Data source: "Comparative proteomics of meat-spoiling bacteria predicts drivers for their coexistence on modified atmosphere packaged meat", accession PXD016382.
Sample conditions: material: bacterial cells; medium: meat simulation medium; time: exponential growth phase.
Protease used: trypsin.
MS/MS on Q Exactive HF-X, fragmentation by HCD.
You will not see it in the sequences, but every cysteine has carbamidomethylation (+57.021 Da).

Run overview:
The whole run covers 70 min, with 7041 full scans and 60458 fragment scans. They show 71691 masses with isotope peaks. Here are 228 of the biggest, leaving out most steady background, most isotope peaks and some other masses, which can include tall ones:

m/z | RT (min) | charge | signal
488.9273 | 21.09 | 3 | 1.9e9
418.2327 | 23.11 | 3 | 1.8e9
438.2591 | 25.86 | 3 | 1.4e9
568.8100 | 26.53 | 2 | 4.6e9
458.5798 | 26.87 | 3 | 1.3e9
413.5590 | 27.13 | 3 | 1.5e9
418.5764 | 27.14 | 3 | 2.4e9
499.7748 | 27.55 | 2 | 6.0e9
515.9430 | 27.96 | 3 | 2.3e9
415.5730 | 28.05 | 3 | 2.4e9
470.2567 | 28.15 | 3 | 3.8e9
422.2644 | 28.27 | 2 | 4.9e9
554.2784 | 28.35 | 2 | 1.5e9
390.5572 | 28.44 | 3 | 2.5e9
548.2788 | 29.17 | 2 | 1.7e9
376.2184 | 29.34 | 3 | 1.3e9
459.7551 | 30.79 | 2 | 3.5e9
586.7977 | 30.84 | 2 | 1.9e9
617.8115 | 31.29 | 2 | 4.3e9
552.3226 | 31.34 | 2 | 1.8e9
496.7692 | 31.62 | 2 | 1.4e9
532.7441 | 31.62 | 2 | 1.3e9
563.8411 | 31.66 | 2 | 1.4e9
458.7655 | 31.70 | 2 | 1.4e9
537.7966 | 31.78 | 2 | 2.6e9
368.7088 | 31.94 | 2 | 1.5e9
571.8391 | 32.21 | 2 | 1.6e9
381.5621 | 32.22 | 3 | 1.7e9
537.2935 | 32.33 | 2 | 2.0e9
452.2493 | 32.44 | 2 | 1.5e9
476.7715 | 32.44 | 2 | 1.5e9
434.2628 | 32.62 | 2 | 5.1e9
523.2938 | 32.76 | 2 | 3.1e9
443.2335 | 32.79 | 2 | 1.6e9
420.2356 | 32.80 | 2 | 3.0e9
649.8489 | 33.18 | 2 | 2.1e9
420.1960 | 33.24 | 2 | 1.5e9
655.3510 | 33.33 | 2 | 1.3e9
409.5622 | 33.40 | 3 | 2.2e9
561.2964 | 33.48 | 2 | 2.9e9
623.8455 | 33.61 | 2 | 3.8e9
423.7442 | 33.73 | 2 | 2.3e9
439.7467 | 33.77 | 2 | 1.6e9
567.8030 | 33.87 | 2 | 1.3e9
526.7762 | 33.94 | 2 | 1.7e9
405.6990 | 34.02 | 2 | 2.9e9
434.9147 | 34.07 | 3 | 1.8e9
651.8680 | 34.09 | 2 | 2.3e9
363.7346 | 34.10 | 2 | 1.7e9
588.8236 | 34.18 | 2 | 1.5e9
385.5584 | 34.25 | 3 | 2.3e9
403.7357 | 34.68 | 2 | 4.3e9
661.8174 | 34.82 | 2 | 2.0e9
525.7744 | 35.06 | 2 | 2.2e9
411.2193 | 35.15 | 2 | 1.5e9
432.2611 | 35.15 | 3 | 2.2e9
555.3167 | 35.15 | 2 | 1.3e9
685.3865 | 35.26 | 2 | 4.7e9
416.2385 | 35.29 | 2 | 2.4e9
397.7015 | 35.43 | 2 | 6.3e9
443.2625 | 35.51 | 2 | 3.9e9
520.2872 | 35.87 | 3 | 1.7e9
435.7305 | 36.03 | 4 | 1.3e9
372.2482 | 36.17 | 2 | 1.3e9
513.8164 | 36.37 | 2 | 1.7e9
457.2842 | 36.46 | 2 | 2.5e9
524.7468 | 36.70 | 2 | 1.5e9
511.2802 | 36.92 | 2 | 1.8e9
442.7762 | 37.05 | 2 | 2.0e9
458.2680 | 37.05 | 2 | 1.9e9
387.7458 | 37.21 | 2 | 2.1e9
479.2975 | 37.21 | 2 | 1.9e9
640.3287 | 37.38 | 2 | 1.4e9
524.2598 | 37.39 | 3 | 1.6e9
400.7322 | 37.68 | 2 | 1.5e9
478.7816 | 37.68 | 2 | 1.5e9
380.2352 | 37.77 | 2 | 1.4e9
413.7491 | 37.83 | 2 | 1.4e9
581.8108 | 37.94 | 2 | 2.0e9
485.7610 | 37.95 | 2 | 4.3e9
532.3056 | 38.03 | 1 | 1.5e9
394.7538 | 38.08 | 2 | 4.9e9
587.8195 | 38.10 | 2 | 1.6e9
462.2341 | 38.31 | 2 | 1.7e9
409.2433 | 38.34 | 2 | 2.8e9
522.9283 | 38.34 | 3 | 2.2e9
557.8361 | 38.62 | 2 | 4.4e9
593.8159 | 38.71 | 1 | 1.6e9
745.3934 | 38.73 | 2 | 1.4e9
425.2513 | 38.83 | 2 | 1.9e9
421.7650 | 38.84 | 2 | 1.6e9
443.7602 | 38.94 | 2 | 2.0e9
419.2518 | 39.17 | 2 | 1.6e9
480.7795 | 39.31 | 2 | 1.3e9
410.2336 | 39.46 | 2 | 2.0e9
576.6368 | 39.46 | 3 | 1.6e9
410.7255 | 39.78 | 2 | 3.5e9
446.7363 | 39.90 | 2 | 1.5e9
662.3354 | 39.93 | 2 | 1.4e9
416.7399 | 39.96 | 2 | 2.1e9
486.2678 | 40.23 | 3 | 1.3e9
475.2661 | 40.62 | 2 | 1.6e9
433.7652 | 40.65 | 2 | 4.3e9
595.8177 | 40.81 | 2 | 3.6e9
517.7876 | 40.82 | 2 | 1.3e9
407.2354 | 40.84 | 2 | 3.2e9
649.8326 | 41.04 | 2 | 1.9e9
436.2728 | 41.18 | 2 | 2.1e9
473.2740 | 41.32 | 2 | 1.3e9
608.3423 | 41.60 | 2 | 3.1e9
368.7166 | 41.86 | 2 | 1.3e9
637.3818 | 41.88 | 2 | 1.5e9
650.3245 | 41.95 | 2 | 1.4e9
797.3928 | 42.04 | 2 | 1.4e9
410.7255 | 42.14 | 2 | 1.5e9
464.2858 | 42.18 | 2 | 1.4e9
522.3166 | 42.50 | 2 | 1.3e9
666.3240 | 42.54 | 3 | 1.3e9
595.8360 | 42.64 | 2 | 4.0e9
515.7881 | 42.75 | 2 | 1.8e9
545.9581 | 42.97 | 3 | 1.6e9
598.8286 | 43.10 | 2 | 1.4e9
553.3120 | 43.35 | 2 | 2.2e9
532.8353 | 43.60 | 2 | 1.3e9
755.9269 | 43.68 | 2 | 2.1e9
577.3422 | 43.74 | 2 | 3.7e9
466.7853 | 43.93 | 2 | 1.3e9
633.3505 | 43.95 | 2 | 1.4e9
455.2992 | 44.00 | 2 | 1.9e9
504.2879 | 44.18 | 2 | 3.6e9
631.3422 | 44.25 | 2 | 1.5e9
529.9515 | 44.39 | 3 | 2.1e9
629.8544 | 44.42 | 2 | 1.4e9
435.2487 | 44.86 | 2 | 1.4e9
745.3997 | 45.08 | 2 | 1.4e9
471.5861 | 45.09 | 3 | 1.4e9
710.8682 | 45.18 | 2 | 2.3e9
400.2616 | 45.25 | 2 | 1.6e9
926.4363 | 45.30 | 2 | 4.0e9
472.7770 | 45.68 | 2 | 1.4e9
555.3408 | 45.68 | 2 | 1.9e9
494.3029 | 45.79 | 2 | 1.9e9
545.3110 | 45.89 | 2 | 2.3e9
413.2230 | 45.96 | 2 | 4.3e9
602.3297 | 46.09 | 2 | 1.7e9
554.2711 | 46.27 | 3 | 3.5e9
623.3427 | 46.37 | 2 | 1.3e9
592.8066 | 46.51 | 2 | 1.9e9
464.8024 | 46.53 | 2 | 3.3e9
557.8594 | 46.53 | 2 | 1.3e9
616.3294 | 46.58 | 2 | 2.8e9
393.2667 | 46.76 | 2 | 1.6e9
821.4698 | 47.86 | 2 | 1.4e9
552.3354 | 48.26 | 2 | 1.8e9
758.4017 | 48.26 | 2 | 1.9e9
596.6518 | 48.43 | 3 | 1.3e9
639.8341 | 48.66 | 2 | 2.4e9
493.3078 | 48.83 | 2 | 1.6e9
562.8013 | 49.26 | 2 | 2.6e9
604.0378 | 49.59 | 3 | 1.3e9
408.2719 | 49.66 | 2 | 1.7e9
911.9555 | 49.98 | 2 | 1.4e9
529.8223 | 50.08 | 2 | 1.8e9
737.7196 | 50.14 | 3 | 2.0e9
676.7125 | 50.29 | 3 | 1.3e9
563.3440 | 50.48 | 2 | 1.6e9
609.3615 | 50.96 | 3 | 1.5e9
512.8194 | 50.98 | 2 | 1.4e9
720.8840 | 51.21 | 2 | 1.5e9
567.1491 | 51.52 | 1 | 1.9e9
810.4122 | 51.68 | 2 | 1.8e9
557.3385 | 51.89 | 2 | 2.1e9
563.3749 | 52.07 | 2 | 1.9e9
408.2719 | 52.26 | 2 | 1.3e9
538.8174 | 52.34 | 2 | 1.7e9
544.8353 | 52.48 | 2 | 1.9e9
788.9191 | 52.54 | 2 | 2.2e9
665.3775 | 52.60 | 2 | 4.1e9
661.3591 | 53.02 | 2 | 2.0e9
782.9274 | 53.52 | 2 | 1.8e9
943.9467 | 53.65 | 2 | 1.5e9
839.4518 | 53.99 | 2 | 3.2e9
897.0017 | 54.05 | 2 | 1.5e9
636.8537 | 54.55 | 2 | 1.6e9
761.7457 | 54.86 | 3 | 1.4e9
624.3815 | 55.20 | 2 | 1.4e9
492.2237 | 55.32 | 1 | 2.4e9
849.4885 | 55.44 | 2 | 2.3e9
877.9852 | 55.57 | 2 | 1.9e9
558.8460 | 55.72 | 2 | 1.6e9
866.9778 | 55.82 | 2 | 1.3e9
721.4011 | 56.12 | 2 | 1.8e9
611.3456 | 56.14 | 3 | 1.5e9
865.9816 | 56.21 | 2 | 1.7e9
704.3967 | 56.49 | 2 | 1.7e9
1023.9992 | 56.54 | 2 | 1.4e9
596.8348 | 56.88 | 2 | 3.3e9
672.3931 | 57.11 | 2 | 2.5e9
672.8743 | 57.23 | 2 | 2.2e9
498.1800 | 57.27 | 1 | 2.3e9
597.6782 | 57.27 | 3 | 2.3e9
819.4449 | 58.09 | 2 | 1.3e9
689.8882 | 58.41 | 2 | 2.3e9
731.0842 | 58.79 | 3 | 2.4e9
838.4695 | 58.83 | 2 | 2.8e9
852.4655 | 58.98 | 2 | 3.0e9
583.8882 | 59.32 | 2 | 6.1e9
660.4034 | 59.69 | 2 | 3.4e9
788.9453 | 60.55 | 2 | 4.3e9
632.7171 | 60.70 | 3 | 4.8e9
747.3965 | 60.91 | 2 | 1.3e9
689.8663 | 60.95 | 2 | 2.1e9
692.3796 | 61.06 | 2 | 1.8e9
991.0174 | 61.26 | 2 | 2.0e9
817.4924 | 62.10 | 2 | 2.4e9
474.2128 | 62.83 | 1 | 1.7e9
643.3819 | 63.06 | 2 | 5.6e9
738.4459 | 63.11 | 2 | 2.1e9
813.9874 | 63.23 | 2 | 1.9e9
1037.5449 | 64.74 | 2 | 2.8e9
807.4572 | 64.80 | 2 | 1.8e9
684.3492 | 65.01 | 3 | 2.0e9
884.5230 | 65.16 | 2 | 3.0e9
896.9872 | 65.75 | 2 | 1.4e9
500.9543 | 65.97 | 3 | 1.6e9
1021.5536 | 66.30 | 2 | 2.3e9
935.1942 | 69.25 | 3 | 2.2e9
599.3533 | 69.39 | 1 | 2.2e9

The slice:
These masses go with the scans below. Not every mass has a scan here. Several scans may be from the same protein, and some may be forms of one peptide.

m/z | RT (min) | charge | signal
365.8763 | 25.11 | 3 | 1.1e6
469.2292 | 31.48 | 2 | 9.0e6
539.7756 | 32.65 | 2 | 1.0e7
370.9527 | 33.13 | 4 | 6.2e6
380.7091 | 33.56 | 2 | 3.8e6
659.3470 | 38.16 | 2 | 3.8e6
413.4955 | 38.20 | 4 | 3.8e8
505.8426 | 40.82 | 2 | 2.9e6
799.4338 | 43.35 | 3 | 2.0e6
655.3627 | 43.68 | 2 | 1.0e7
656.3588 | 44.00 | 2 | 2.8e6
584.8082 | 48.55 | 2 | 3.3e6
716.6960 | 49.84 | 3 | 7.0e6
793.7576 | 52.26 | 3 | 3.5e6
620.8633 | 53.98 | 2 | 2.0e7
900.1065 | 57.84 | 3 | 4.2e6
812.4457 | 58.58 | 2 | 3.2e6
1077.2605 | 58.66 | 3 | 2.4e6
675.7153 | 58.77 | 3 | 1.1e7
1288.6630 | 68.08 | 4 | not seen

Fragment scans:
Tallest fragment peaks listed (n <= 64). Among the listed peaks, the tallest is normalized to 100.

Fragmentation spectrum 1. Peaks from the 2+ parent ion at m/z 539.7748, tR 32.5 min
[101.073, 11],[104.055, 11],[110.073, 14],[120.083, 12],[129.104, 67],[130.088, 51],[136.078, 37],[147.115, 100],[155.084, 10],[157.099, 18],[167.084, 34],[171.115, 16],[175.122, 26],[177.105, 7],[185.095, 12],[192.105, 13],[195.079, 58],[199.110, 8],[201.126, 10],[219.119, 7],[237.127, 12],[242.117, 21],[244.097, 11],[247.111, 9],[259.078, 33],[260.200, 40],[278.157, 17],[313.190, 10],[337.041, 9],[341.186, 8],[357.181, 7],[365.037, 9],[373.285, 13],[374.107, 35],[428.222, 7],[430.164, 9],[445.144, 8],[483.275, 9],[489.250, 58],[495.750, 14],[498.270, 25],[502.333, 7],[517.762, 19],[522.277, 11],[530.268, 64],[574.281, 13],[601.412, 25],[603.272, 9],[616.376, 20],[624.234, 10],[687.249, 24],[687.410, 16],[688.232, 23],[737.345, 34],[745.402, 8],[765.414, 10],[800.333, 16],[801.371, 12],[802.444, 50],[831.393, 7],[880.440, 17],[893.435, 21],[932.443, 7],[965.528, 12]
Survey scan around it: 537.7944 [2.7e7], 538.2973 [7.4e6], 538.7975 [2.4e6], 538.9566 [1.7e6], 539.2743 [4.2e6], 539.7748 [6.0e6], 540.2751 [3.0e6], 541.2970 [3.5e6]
Interpreted peaks:
104.055,immonium M
129.104,y1-H2O
130.088,y1-NH3
147.115,y1
171.115,a2
199.110,b2
278.157,y2
489.250,y8++
765.414,y6
880.440,y7
932.443,b8
Hits:
1. TPDKDMLMK (95%)
From: Putative HTH-type transcriptional regulator AnsR (BTBSAS_10023, A0A1D2KSM2)
Another precursor seems to contribute: SPGVYFHDR/2 at m/z 539.27, with y1 175.122, b2 185.095, b3 242.117, b4 341.186, y4 574.281, y5 737.345, y7 893.435

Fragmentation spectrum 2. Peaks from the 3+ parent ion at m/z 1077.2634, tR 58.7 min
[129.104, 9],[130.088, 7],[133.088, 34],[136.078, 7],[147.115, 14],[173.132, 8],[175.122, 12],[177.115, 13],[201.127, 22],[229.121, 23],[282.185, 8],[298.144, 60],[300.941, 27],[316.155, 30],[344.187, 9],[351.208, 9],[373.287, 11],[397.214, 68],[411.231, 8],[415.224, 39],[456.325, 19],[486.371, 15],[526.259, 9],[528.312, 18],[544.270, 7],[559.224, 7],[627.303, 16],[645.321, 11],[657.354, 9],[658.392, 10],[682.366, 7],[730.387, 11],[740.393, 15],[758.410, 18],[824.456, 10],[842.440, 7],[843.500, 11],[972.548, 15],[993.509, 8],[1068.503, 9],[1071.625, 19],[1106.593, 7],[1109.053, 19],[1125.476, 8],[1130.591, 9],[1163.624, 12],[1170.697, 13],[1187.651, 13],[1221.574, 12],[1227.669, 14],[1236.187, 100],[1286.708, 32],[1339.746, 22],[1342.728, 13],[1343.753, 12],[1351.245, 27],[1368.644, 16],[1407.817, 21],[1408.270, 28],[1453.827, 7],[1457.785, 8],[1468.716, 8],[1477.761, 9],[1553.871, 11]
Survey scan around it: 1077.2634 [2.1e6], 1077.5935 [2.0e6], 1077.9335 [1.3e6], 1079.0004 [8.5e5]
Interpreted peaks:
129.104,y1-H2O
130.088,y1-NH3
136.078,immonium Y
147.115,y1
201.127,a2
229.121,b2
298.144,b3-H2O
316.155,b3
344.187,IET internal
373.287,y3
397.214,b4-H2O
415.224,b4
486.371,y4
528.312,b5
657.354,b6
740.393,b7-H2O
758.410,b7
843.500,y7
972.548,y8
1071.625,y9
1170.697,y10
1187.651,y20++
1227.669,y21-NH3++
1236.187,y21++
1286.708,y22++
1342.728,y23-NH3++
1351.245,y23++
Hits:
1. DLSVIETPPANRYPIQTYVVEQNDILIK at M+1 (90%)
From: Transcription-repair-coupling factor (mfd, A0A291C1A7)

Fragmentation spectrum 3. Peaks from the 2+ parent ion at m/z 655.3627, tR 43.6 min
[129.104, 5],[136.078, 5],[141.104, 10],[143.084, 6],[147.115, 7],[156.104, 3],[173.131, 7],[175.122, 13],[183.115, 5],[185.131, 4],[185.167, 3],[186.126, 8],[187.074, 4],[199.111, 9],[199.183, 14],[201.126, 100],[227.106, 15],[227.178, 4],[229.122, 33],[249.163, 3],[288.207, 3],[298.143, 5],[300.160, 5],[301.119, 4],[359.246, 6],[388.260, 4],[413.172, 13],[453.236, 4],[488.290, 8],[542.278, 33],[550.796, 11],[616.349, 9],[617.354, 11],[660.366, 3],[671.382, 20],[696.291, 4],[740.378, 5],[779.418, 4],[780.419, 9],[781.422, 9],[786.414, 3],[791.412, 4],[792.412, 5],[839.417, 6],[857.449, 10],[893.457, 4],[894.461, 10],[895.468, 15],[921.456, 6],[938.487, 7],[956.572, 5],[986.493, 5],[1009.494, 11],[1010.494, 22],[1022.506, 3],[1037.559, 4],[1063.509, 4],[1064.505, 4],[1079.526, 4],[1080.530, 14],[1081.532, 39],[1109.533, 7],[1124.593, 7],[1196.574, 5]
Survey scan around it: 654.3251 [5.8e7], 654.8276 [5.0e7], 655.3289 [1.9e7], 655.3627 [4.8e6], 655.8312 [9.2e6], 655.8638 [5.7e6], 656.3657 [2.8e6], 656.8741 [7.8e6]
Interpreted peaks:
129.104,y1-H2O
147.115,y1
199.183,a2
227.178,b2
388.260,y3
542.278,y10++
671.382,y6
786.414,y7
857.449,y8
986.493,y9
Hits:
1. LLPEADPADLQK (95%)
From: Putative HTH-type transcriptional regulator AnsR (BTBSAS_10023, A0A1D2KSM2)
Another precursor seems to contribute: DIADNYQEALR/2 at m/z 654.33, with y1 175.122, b2 229.122, y2 288.207, b3 300.160, y3 359.246, y4 488.290, y5 616.349, y6 779.418, y7 893.457, y9 1079.526

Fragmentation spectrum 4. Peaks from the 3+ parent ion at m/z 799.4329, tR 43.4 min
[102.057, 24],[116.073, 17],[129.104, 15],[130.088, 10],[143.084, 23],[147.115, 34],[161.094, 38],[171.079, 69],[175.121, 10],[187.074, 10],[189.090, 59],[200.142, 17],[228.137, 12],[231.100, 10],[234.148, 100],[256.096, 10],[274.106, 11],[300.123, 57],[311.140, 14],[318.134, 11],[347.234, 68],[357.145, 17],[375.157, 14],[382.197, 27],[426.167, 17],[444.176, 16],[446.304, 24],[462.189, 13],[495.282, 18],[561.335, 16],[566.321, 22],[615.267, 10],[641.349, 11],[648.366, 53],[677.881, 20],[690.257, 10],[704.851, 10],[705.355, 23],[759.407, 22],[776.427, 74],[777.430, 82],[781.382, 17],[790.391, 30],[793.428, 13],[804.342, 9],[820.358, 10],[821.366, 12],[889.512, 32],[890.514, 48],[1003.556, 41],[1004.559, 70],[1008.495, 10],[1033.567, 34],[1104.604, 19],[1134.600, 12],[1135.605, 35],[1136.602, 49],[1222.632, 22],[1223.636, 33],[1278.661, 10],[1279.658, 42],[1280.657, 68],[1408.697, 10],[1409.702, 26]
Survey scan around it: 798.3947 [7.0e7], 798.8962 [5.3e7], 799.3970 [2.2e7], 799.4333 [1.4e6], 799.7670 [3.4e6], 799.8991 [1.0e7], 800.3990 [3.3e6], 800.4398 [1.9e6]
Interpreted peaks:
175.121,y1
200.142,a2
228.137,b2
641.349,y5
793.428,parent-H2O+++
1134.600,y19++
Hits:
1. QVIYVAHNLYQAQQVHESLR (50%)
From: Transcription-repair-coupling factor (mfd, A0A291C1A7), if the peptide is right

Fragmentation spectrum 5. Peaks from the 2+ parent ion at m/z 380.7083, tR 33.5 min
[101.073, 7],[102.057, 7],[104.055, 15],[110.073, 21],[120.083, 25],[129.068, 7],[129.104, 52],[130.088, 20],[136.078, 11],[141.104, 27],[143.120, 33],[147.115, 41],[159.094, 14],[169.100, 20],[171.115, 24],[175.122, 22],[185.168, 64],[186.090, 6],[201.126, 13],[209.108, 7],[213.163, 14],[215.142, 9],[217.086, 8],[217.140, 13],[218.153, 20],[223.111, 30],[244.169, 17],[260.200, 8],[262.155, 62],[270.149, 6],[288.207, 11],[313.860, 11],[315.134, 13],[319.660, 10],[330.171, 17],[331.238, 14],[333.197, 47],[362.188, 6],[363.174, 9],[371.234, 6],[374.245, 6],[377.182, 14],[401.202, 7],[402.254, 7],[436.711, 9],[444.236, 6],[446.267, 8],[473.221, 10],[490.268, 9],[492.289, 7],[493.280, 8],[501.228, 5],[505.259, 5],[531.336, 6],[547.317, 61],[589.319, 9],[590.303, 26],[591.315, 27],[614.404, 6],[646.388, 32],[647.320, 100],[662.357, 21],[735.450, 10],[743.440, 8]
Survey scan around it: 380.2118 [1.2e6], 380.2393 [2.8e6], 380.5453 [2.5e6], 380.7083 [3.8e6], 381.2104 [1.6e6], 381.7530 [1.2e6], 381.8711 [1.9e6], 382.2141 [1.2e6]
Interpreted peaks:
102.057,immonium E
129.104,y1-H2O
130.088,y1-NH3
143.120,a2
147.115,y1
159.094,immonium W
171.115,b2
186.090,GGA internal
315.134,GGAE internal
333.197,y2
590.303,y5
647.320,y6
Hits:
1. LGGAEWK (95%)
From: Transcription-repair-coupling factor (mfd, A0A291C1A7)

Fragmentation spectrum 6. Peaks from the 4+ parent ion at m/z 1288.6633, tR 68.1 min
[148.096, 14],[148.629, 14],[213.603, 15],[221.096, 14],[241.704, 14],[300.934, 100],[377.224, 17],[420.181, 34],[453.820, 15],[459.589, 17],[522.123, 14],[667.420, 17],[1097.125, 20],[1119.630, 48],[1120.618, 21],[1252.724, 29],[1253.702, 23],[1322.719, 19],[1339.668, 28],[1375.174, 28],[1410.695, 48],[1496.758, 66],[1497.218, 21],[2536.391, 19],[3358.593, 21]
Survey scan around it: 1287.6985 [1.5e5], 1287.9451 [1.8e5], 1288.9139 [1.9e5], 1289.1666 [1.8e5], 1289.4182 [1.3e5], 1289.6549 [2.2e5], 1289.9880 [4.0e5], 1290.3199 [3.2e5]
Interpreted peaks: none made
Hits: not identified

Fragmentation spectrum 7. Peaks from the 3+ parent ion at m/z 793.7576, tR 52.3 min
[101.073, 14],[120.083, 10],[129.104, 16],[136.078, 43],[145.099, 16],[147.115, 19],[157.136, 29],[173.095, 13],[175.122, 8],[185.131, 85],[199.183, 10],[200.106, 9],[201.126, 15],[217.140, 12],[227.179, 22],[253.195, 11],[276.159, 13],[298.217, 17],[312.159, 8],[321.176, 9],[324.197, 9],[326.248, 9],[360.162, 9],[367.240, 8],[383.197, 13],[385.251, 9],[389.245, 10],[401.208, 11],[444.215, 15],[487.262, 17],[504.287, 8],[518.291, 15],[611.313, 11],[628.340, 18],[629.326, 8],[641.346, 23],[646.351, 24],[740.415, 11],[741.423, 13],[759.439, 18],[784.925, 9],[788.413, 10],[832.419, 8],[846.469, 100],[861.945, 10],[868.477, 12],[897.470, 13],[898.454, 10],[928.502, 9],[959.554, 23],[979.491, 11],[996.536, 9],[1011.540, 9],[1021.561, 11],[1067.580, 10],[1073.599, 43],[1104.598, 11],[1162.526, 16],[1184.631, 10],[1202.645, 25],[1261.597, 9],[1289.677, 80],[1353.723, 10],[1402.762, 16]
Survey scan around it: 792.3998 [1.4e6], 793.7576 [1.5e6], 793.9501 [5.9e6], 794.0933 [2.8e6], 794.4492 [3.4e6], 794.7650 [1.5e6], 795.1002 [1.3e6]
Interpreted peaks:
101.073,immonium Q
136.078,immonium Y
175.122,y1
321.176,y5++
324.197,b3
487.262,b4
504.287,y4
641.346,y5
740.415,y6
861.945,y14++
868.477,y7
897.470,y15++
996.536,y8
1021.561,b9
1067.580,y9
1184.631,b10
Hits:
1. [Gln->pyro-Glu]-QVIYVAHNLYQAQQVHESLR (99%)
From: Transcription-repair-coupling factor (mfd, A0A291C1A7)
Another precursor seems to contribute: IAISENISLQEIEK/2 at m/z 793.94, with y1 147.115, b2 185.131, y2 276.159, b3 298.217, b4 385.251, y3 389.245, y4 518.291, b6 628.340, y5 646.351, b7 741.423, y6 759.439, y7 846.469, y8 959.554, y9 1073.599, y10 1202.645, y11 1289.677, y12 1402.762

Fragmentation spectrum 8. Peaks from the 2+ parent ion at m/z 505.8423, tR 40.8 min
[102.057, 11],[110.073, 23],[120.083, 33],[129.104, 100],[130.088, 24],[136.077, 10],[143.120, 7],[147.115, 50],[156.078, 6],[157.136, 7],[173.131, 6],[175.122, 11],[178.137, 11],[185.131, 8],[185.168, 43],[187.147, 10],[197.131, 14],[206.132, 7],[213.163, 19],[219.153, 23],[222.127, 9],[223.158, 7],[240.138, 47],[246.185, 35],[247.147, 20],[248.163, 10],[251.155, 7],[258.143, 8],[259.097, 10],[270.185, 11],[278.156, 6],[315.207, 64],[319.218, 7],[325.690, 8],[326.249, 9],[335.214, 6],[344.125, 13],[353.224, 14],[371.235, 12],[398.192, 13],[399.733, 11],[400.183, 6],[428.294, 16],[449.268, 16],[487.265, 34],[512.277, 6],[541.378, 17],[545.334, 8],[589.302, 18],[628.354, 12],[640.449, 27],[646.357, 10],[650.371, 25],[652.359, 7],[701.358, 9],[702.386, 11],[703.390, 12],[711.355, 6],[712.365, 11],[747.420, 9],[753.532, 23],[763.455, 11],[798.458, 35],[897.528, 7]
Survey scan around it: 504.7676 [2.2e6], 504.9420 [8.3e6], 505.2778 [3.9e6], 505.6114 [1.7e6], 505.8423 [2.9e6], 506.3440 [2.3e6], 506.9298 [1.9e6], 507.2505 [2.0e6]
Interpreted peaks:
102.057,a1
129.104,y1-H2O
130.088,y1-NH3
147.115,y1
240.138,b2-H2O
315.207,y3
326.249,IVL internal
353.224,b3-H2O
371.235,b3
428.294,y4
541.378,y5
640.449,y6
753.532,y7
Hits:
1. EKIVLLPAK (99%)
From: Transcription-repair-coupling factor (mfd, A0A291C1A7)

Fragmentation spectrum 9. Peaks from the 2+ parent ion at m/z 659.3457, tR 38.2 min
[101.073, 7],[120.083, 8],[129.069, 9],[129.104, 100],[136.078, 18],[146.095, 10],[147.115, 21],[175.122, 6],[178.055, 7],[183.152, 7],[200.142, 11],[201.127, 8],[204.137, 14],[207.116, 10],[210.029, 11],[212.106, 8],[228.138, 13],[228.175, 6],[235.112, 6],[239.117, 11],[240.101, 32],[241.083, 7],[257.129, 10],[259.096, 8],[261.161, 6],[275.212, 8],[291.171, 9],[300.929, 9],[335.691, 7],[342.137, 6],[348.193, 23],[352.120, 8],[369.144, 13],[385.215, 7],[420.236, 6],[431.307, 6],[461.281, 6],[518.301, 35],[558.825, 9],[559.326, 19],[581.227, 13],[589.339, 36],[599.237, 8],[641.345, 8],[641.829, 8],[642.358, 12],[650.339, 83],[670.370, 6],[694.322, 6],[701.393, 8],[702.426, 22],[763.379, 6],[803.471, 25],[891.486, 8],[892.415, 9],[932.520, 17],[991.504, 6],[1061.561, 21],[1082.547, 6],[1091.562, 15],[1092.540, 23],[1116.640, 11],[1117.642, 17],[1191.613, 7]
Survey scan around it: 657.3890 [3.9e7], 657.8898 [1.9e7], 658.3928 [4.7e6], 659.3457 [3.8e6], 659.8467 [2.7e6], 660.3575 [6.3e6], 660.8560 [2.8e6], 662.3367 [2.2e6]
Interpreted peaks:
101.073,a1
129.069,AG internal
129.104,y1-H2O
147.115,y1
204.137,y2
228.138,GLG internal
239.117,b2-H2O
240.101,b2-NH3
257.129,b2
259.096,EE internal
291.171,y3
348.193,y4
369.144,b3-NH3
461.281,y5
518.301,y6
589.339,y7
599.237,b5-NH3
650.339,parent-H2O++
702.426,y8
803.471,y9
932.520,y10
1061.561,y11
Hits:
1. QQEETLAGLGSGK (99%)
From: Transcription-repair-coupling factor (mfd, A0A291C1A7)

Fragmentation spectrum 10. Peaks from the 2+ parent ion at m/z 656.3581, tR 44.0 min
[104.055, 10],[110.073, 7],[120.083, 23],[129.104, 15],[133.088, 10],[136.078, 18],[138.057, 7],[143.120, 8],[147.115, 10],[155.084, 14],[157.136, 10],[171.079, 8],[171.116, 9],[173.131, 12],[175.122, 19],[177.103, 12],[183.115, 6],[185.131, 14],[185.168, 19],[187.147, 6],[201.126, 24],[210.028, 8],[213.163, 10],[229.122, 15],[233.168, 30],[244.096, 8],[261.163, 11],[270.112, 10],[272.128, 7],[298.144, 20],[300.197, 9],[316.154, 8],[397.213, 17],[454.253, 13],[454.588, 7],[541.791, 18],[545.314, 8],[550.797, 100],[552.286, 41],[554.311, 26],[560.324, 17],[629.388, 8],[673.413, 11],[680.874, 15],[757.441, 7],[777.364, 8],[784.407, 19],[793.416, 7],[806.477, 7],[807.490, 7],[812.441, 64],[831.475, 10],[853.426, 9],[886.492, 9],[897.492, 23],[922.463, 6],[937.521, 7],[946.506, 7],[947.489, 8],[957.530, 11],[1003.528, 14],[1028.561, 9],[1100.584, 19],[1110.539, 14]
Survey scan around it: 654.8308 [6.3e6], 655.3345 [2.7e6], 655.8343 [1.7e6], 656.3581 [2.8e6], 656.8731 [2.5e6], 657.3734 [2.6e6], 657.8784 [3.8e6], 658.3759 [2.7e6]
Interpreted peaks:
175.122,y1
201.126,a2
229.122,b2
298.144,b3-H2O
316.154,b3
397.213,b4-H2O
554.311,y5
784.407,y7
897.492,y8
Hits:
1. DLSVIETPPANR (99%)
From: Transcription-repair-coupling factor (mfd, A0A291C1A7)
Another precursor seems to contribute: LVPGDGTITINGR/2 at m/z 656.87, with b2 213.163, y5 560.324, y6 673.413, y8 831.475, y9 946.506, y10 1003.528, y11 1100.584

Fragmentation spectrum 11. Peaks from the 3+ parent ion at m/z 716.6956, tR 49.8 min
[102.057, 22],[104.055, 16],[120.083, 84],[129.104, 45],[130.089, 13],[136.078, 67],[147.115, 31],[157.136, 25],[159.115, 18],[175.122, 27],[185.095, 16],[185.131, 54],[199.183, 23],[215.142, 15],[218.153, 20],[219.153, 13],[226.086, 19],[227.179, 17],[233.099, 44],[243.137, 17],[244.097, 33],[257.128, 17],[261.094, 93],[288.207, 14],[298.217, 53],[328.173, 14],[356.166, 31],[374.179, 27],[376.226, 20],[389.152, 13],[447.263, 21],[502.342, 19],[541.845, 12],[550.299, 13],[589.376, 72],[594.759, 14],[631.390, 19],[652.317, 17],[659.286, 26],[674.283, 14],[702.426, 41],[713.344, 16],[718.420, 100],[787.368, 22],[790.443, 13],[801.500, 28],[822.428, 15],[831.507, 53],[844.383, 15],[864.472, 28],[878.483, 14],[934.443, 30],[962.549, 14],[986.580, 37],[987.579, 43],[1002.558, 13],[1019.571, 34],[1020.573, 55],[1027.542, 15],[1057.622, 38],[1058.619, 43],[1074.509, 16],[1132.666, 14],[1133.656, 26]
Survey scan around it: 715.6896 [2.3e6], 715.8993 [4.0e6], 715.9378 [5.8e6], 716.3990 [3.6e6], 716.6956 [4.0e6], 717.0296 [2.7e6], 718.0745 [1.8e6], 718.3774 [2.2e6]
Interpreted peaks:
102.057,immonium E
104.055,immonium M
129.104,a2
136.078,immonium Y
175.122,y1
288.207,y2
502.342,y4
589.376,y5
659.286,b12++
713.344,b7
718.420,y6
831.507,y7
844.383,b8
Hits:
1. VGYAHGQMTENELESTILR (99%)
From: Transcription-repair-coupling factor (mfd, A0A291C1A7)
Another precursor seems to contribute: EMIAGQVAALATQK/2 at m/z 715.90, with y1 147.115, b2 261.094, b3 374.179, y3 376.226, y4 447.263, y6 631.390, y7 702.426, y8 801.500, y10 986.580, y11 1057.622

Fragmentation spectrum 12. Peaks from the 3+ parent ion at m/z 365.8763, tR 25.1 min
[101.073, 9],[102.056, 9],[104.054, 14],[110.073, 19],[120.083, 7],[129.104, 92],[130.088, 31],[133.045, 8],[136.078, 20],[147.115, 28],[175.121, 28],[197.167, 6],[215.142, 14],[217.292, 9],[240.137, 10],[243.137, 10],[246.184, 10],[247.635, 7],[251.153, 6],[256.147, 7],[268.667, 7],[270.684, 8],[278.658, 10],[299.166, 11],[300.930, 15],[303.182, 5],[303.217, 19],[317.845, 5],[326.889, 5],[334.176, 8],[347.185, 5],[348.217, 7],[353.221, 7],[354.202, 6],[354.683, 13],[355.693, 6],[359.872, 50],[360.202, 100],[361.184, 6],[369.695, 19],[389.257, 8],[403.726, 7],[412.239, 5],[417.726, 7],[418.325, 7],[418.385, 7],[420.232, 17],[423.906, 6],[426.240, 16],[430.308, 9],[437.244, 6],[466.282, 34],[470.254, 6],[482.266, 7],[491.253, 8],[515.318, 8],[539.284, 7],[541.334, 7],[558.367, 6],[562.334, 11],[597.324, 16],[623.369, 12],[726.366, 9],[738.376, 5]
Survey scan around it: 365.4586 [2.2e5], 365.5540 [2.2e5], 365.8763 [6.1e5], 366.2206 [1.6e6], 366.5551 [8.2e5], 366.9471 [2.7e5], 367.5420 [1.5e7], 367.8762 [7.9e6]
Interpreted peaks:
101.073,a1
102.056,immonium E
104.054,immonium M
136.078,immonium Y
175.121,y1
215.142,IE-CO internal
240.137,b2-NH3
243.137,IE internal
299.166,y4++
303.217,y2
353.221,b3-NH3
354.683,y5-H2O++
359.872,parent-H2O+++
360.202,parent-NH3+++
420.232,y6++
466.282,y3
482.266,b4-NH3
597.324,y4
726.366,y5
Hits:
1. QKIEMYKR (99%)
From: Transcription-repair-coupling factor (mfd, A0A291C1A7)

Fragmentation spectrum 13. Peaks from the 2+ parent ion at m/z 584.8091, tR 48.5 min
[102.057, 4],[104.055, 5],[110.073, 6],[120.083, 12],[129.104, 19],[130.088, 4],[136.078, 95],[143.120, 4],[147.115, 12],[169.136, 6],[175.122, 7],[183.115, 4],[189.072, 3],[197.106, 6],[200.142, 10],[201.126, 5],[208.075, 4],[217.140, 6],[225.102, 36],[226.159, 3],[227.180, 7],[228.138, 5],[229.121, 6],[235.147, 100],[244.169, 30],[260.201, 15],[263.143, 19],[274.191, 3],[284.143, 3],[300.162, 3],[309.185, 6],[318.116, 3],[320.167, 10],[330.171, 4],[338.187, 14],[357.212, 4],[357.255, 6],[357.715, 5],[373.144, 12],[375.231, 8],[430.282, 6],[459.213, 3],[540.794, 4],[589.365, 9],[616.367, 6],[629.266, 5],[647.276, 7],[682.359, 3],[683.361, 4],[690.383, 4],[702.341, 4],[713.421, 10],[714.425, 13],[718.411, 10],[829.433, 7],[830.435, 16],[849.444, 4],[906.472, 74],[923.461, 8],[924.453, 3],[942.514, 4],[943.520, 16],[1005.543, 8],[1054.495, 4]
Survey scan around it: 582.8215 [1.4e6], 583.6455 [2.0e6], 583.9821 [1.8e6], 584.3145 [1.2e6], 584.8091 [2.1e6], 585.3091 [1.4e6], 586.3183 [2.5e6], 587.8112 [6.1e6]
Interpreted peaks:
102.057,immonium E
104.055,immonium M
129.104,y1-H2O
130.088,y1-NH3
136.078,immonium Y
147.115,y1
189.072,GM internal
201.126,LD-CO internal
229.121,LD internal
235.147,a2
260.201,y2
263.143,b2
318.116,GME internal
320.167,b3
330.171,TLD internal
375.231,y3
459.213,ETLD internal
589.365,y5
718.411,y6
849.444,y7
906.472,y8
1005.543,y9
Hits:
1. YVGMETLDIK (99%)
From: Transcription-repair-coupling factor (mfd, A0A291C1A7)

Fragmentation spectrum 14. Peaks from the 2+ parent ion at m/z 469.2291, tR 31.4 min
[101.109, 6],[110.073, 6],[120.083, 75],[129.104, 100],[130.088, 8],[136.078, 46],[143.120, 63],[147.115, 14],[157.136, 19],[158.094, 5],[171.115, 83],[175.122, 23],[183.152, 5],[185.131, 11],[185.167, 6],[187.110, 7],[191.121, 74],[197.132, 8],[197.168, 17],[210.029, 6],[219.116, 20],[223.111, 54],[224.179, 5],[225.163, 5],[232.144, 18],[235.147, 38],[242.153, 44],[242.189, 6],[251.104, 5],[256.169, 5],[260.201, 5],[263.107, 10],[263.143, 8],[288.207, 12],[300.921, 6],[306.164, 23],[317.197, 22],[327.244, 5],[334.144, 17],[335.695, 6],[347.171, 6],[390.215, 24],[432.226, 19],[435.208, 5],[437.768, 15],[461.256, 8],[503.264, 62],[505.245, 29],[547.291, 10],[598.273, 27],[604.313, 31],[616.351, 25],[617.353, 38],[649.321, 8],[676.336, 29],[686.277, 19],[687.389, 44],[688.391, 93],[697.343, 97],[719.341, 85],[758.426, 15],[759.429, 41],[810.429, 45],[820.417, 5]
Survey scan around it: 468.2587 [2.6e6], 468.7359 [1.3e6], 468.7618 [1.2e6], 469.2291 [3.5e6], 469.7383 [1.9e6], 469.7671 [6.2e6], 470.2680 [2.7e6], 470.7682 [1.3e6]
Interpreted peaks:
120.083,immonium F
158.094,y1-NH3
175.122,y1
191.121,a2
219.116,b2
334.144,b3
390.215,y3
505.245,y4
604.313,y5
719.341,y6
Hits:
1. AFDVDSQR (99%)
From: Transcription-repair-coupling factor (mfd, A0A291C1A7)
Another precursor seems to contribute: KIVYEMR/2 at m/z 469.77, with b2 242.189, y2 306.164, y3 435.208, y4 598.273, y5 697.343, y6 810.429

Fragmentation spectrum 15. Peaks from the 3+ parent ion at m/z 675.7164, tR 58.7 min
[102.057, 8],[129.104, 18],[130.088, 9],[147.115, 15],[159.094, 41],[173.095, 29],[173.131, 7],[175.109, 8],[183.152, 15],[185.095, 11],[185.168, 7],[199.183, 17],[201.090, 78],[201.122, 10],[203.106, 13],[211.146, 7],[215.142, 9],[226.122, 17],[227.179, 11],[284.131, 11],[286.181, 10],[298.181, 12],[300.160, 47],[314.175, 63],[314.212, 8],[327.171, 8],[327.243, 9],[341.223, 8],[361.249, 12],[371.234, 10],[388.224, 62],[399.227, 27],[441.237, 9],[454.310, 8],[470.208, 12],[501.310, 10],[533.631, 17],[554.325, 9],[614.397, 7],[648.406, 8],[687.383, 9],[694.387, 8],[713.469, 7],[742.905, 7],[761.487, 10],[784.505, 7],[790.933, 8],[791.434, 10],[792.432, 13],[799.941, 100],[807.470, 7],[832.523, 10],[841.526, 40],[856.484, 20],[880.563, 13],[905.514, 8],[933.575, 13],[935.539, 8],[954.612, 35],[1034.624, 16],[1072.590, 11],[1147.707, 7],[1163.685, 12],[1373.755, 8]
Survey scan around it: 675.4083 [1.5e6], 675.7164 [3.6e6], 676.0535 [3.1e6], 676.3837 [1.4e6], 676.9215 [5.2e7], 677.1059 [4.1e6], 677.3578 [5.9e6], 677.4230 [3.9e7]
Interpreted peaks:
102.057,immonium E
129.104,y1-H2O
130.088,y1-NH3
147.115,y1
173.095,a2
201.090,b2
286.181,a3
314.175,b3
327.171,PQT internal
361.249,y3
687.383,y12++
694.387,y6
742.905,y13-NH3++
790.933,y14-H2O++
791.434,y14-NH3++
799.941,y14++
807.470,y7
856.484,y15++
935.539,y8
1072.590,y9
1373.755,y12
Hits:
1. AEILPQTSLHQLFADTLK (99%)
From: Transcription-repair-coupling factor (mfd, A0A291C1A7)

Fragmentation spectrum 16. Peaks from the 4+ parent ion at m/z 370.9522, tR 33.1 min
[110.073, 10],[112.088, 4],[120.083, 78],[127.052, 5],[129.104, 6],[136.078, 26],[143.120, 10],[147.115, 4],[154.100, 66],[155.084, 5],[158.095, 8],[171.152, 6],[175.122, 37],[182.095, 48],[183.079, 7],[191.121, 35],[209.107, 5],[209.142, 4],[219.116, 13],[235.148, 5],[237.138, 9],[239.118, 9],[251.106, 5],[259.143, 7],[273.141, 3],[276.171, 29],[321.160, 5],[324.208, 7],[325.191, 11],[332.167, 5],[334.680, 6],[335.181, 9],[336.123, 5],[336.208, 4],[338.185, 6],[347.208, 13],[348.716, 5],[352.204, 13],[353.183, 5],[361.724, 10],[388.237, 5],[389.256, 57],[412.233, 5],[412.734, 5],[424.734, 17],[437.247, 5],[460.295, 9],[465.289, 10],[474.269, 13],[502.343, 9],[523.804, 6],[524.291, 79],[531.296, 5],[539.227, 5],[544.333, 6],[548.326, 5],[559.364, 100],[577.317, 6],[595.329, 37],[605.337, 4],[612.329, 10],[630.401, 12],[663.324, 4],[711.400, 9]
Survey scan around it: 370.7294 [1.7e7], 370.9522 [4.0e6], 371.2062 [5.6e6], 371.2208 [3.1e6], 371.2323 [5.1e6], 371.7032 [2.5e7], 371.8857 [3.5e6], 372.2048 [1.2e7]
Interpreted peaks:
110.073,immonium H
112.088,immonium R-NH3
129.104,a2
136.078,immonium Y
158.095,y1-NH3
175.122,y1
388.237,y4
424.734,y8++
474.269,y9++
523.804,y10++
605.337,y11++
612.329,y6
711.400,y7
Hits:
1. VGDYVVHVSHGVGR (99%)
From: Transcription-repair-coupling factor (mfd, A0A291C1A7)

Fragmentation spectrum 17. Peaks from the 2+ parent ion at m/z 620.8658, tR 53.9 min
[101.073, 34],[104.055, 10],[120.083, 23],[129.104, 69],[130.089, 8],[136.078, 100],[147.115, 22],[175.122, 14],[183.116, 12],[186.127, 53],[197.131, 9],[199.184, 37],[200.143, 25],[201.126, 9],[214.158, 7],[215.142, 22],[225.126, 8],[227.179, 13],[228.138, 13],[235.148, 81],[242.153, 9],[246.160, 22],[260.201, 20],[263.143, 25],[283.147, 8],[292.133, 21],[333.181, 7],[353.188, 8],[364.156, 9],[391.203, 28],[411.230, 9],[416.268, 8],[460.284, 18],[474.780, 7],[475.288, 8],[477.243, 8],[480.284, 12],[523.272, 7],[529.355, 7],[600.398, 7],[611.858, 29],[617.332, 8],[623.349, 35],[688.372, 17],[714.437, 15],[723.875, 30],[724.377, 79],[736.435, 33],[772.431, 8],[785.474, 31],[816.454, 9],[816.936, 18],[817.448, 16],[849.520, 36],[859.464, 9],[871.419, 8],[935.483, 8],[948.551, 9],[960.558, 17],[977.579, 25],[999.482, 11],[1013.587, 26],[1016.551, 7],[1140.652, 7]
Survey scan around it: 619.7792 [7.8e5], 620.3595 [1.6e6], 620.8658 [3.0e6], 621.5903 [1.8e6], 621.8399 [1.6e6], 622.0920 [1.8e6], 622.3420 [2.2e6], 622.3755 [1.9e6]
Interpreted peaks:
101.073,a1
175.122,y1
200.143,a2
228.138,b2
246.160,y2
416.268,y4
529.355,y5
611.858,parent-H2O++
714.437,y7
785.474,y8
1013.587,y10
Hits:
1. QVDIANALGIAR (95%)
From: Putative HTH-type transcriptional regulator AnsR (BTBSAS_10023, A0A1D2KSM2)
Another precursor seems to contribute: VYQLLYAELK/2 at m/z 620.35, with y1 147.115, y2 260.201, b2 263.143, b3 391.203, y4 460.284, y5 623.349, y6 736.435, y7 849.520, y8 977.579, y9 1140.652

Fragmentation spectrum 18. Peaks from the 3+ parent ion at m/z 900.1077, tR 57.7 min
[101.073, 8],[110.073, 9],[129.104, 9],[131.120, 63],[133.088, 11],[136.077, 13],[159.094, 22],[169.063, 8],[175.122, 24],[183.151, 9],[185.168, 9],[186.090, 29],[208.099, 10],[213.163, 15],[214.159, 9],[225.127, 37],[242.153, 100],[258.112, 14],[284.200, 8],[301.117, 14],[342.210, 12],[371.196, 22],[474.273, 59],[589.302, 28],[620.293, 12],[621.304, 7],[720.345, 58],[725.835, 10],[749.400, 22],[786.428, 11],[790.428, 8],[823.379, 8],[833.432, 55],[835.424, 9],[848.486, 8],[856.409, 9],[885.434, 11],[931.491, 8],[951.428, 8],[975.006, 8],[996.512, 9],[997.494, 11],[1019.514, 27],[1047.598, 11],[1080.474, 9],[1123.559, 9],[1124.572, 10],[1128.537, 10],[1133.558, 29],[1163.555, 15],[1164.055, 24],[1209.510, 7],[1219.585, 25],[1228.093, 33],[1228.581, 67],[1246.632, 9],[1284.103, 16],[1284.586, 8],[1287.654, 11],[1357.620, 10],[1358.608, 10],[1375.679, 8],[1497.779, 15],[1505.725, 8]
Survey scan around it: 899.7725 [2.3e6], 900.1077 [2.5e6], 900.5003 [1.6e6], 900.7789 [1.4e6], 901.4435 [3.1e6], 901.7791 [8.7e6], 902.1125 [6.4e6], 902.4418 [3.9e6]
Interpreted peaks:
101.073,immonium Q
110.073,immonium H
159.094,immonium W
175.122,y1
214.159,a2
225.127,b2-NH3
242.153,b2
258.112,QE internal
371.196,b3
474.273,y4
589.302,y5
720.345,y6
725.835,b12++
833.432,y7
885.434,y14++
997.494,y16-NH3++
1019.514,y8
1133.558,y9
1163.555,y19++
1164.055,y19++ M+1
1228.093,y20++
1246.632,y10
1375.679,y11
Hits:
1. LQEADEQLHQEEINWLMDGIER at M+2 (98%)
From: Transcription-repair-coupling factor (mfd, A0A291C1A7)

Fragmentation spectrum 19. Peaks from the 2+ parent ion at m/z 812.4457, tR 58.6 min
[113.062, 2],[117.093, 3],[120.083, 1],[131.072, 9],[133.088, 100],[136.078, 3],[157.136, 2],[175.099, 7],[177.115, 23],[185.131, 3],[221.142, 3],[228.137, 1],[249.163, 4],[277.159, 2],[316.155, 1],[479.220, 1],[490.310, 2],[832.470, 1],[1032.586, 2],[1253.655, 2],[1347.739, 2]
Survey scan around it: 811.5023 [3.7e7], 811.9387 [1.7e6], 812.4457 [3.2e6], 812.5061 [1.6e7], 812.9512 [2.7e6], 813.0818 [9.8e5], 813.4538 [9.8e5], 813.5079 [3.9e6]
Interpreted peaks: none made
Hits:
1. LPGTDPAQWLPTLSK (60%)
From: Transcription-repair-coupling factor (mfd, A0A291C1A7), if the peptide is right

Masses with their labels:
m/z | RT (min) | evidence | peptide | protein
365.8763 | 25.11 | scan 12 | QKIEMYKR | mfd
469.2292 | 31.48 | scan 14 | AFDVDSQR | mfd
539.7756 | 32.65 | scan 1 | TPDKDMLMK | Putative HTH-type transcriptional regulator AnsR (A0A1D2KSM2)
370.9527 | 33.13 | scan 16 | VGDYVVHVSHGVGR | mfd
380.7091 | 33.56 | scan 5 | LGGAEWK | mfd
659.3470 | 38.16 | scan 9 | QQEETLAGLGSGK | mfd
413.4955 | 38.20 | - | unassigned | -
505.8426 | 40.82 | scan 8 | EKIVLLPAK | mfd
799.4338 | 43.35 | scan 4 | QVIYVAHNLYQAQQVHESLR (uncertain) | mfd, if the peptide is right
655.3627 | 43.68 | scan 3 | LLPEADPADLQK | Putative HTH-type transcriptional regulator AnsR (A0A1D2KSM2)
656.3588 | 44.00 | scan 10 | DLSVIETPPANR | mfd
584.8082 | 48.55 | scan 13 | YVGMETLDIK | mfd
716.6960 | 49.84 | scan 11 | VGYAHGQMTENELESTILR | mfd
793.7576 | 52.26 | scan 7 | [Gln->pyro-Glu]-QVIYVAHNLYQAQQVHESLR | mfd
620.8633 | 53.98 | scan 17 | QVDIANALGIAR | Putative HTH-type transcriptional regulator AnsR (A0A1D2KSM2)
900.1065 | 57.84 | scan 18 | LQEADEQLHQEEINWLMDGIER at M+2 | mfd
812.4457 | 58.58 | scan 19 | LPGTDPAQWLPTLSK (uncertain) | mfd, if the peptide is right
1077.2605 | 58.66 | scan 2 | DLSVIETPPANRYPIQTYVVEQNDILIK at M+1 | mfd
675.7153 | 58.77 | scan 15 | AEILPQTSLHQLFADTLK | mfd
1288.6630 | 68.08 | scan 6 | unassigned | -

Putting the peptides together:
- Scans 1, 3 and 17: 3 peptides of Putative HTH-type transcriptional regulator AnsR (BTBSAS_10023, A0A1D2KSM2). These scans cover residues 15-26, 38-46 and 82-93 of its 104 residues.
- Scans 2, 5, 7, 8, 9, 10, 11, 12, 13, 14, 15, 16 and 18: 13 peptides of Transcription-repair-coupling factor (mfd, A0A291C1A7). These scans cover residues 52-71, 206-213, 219-227, 315-354, 502-525, 568-574, 714-726, 795-822, 861-879 and 1043-1050 of its 1177 residues. Scans 4 and 19 may belong here too.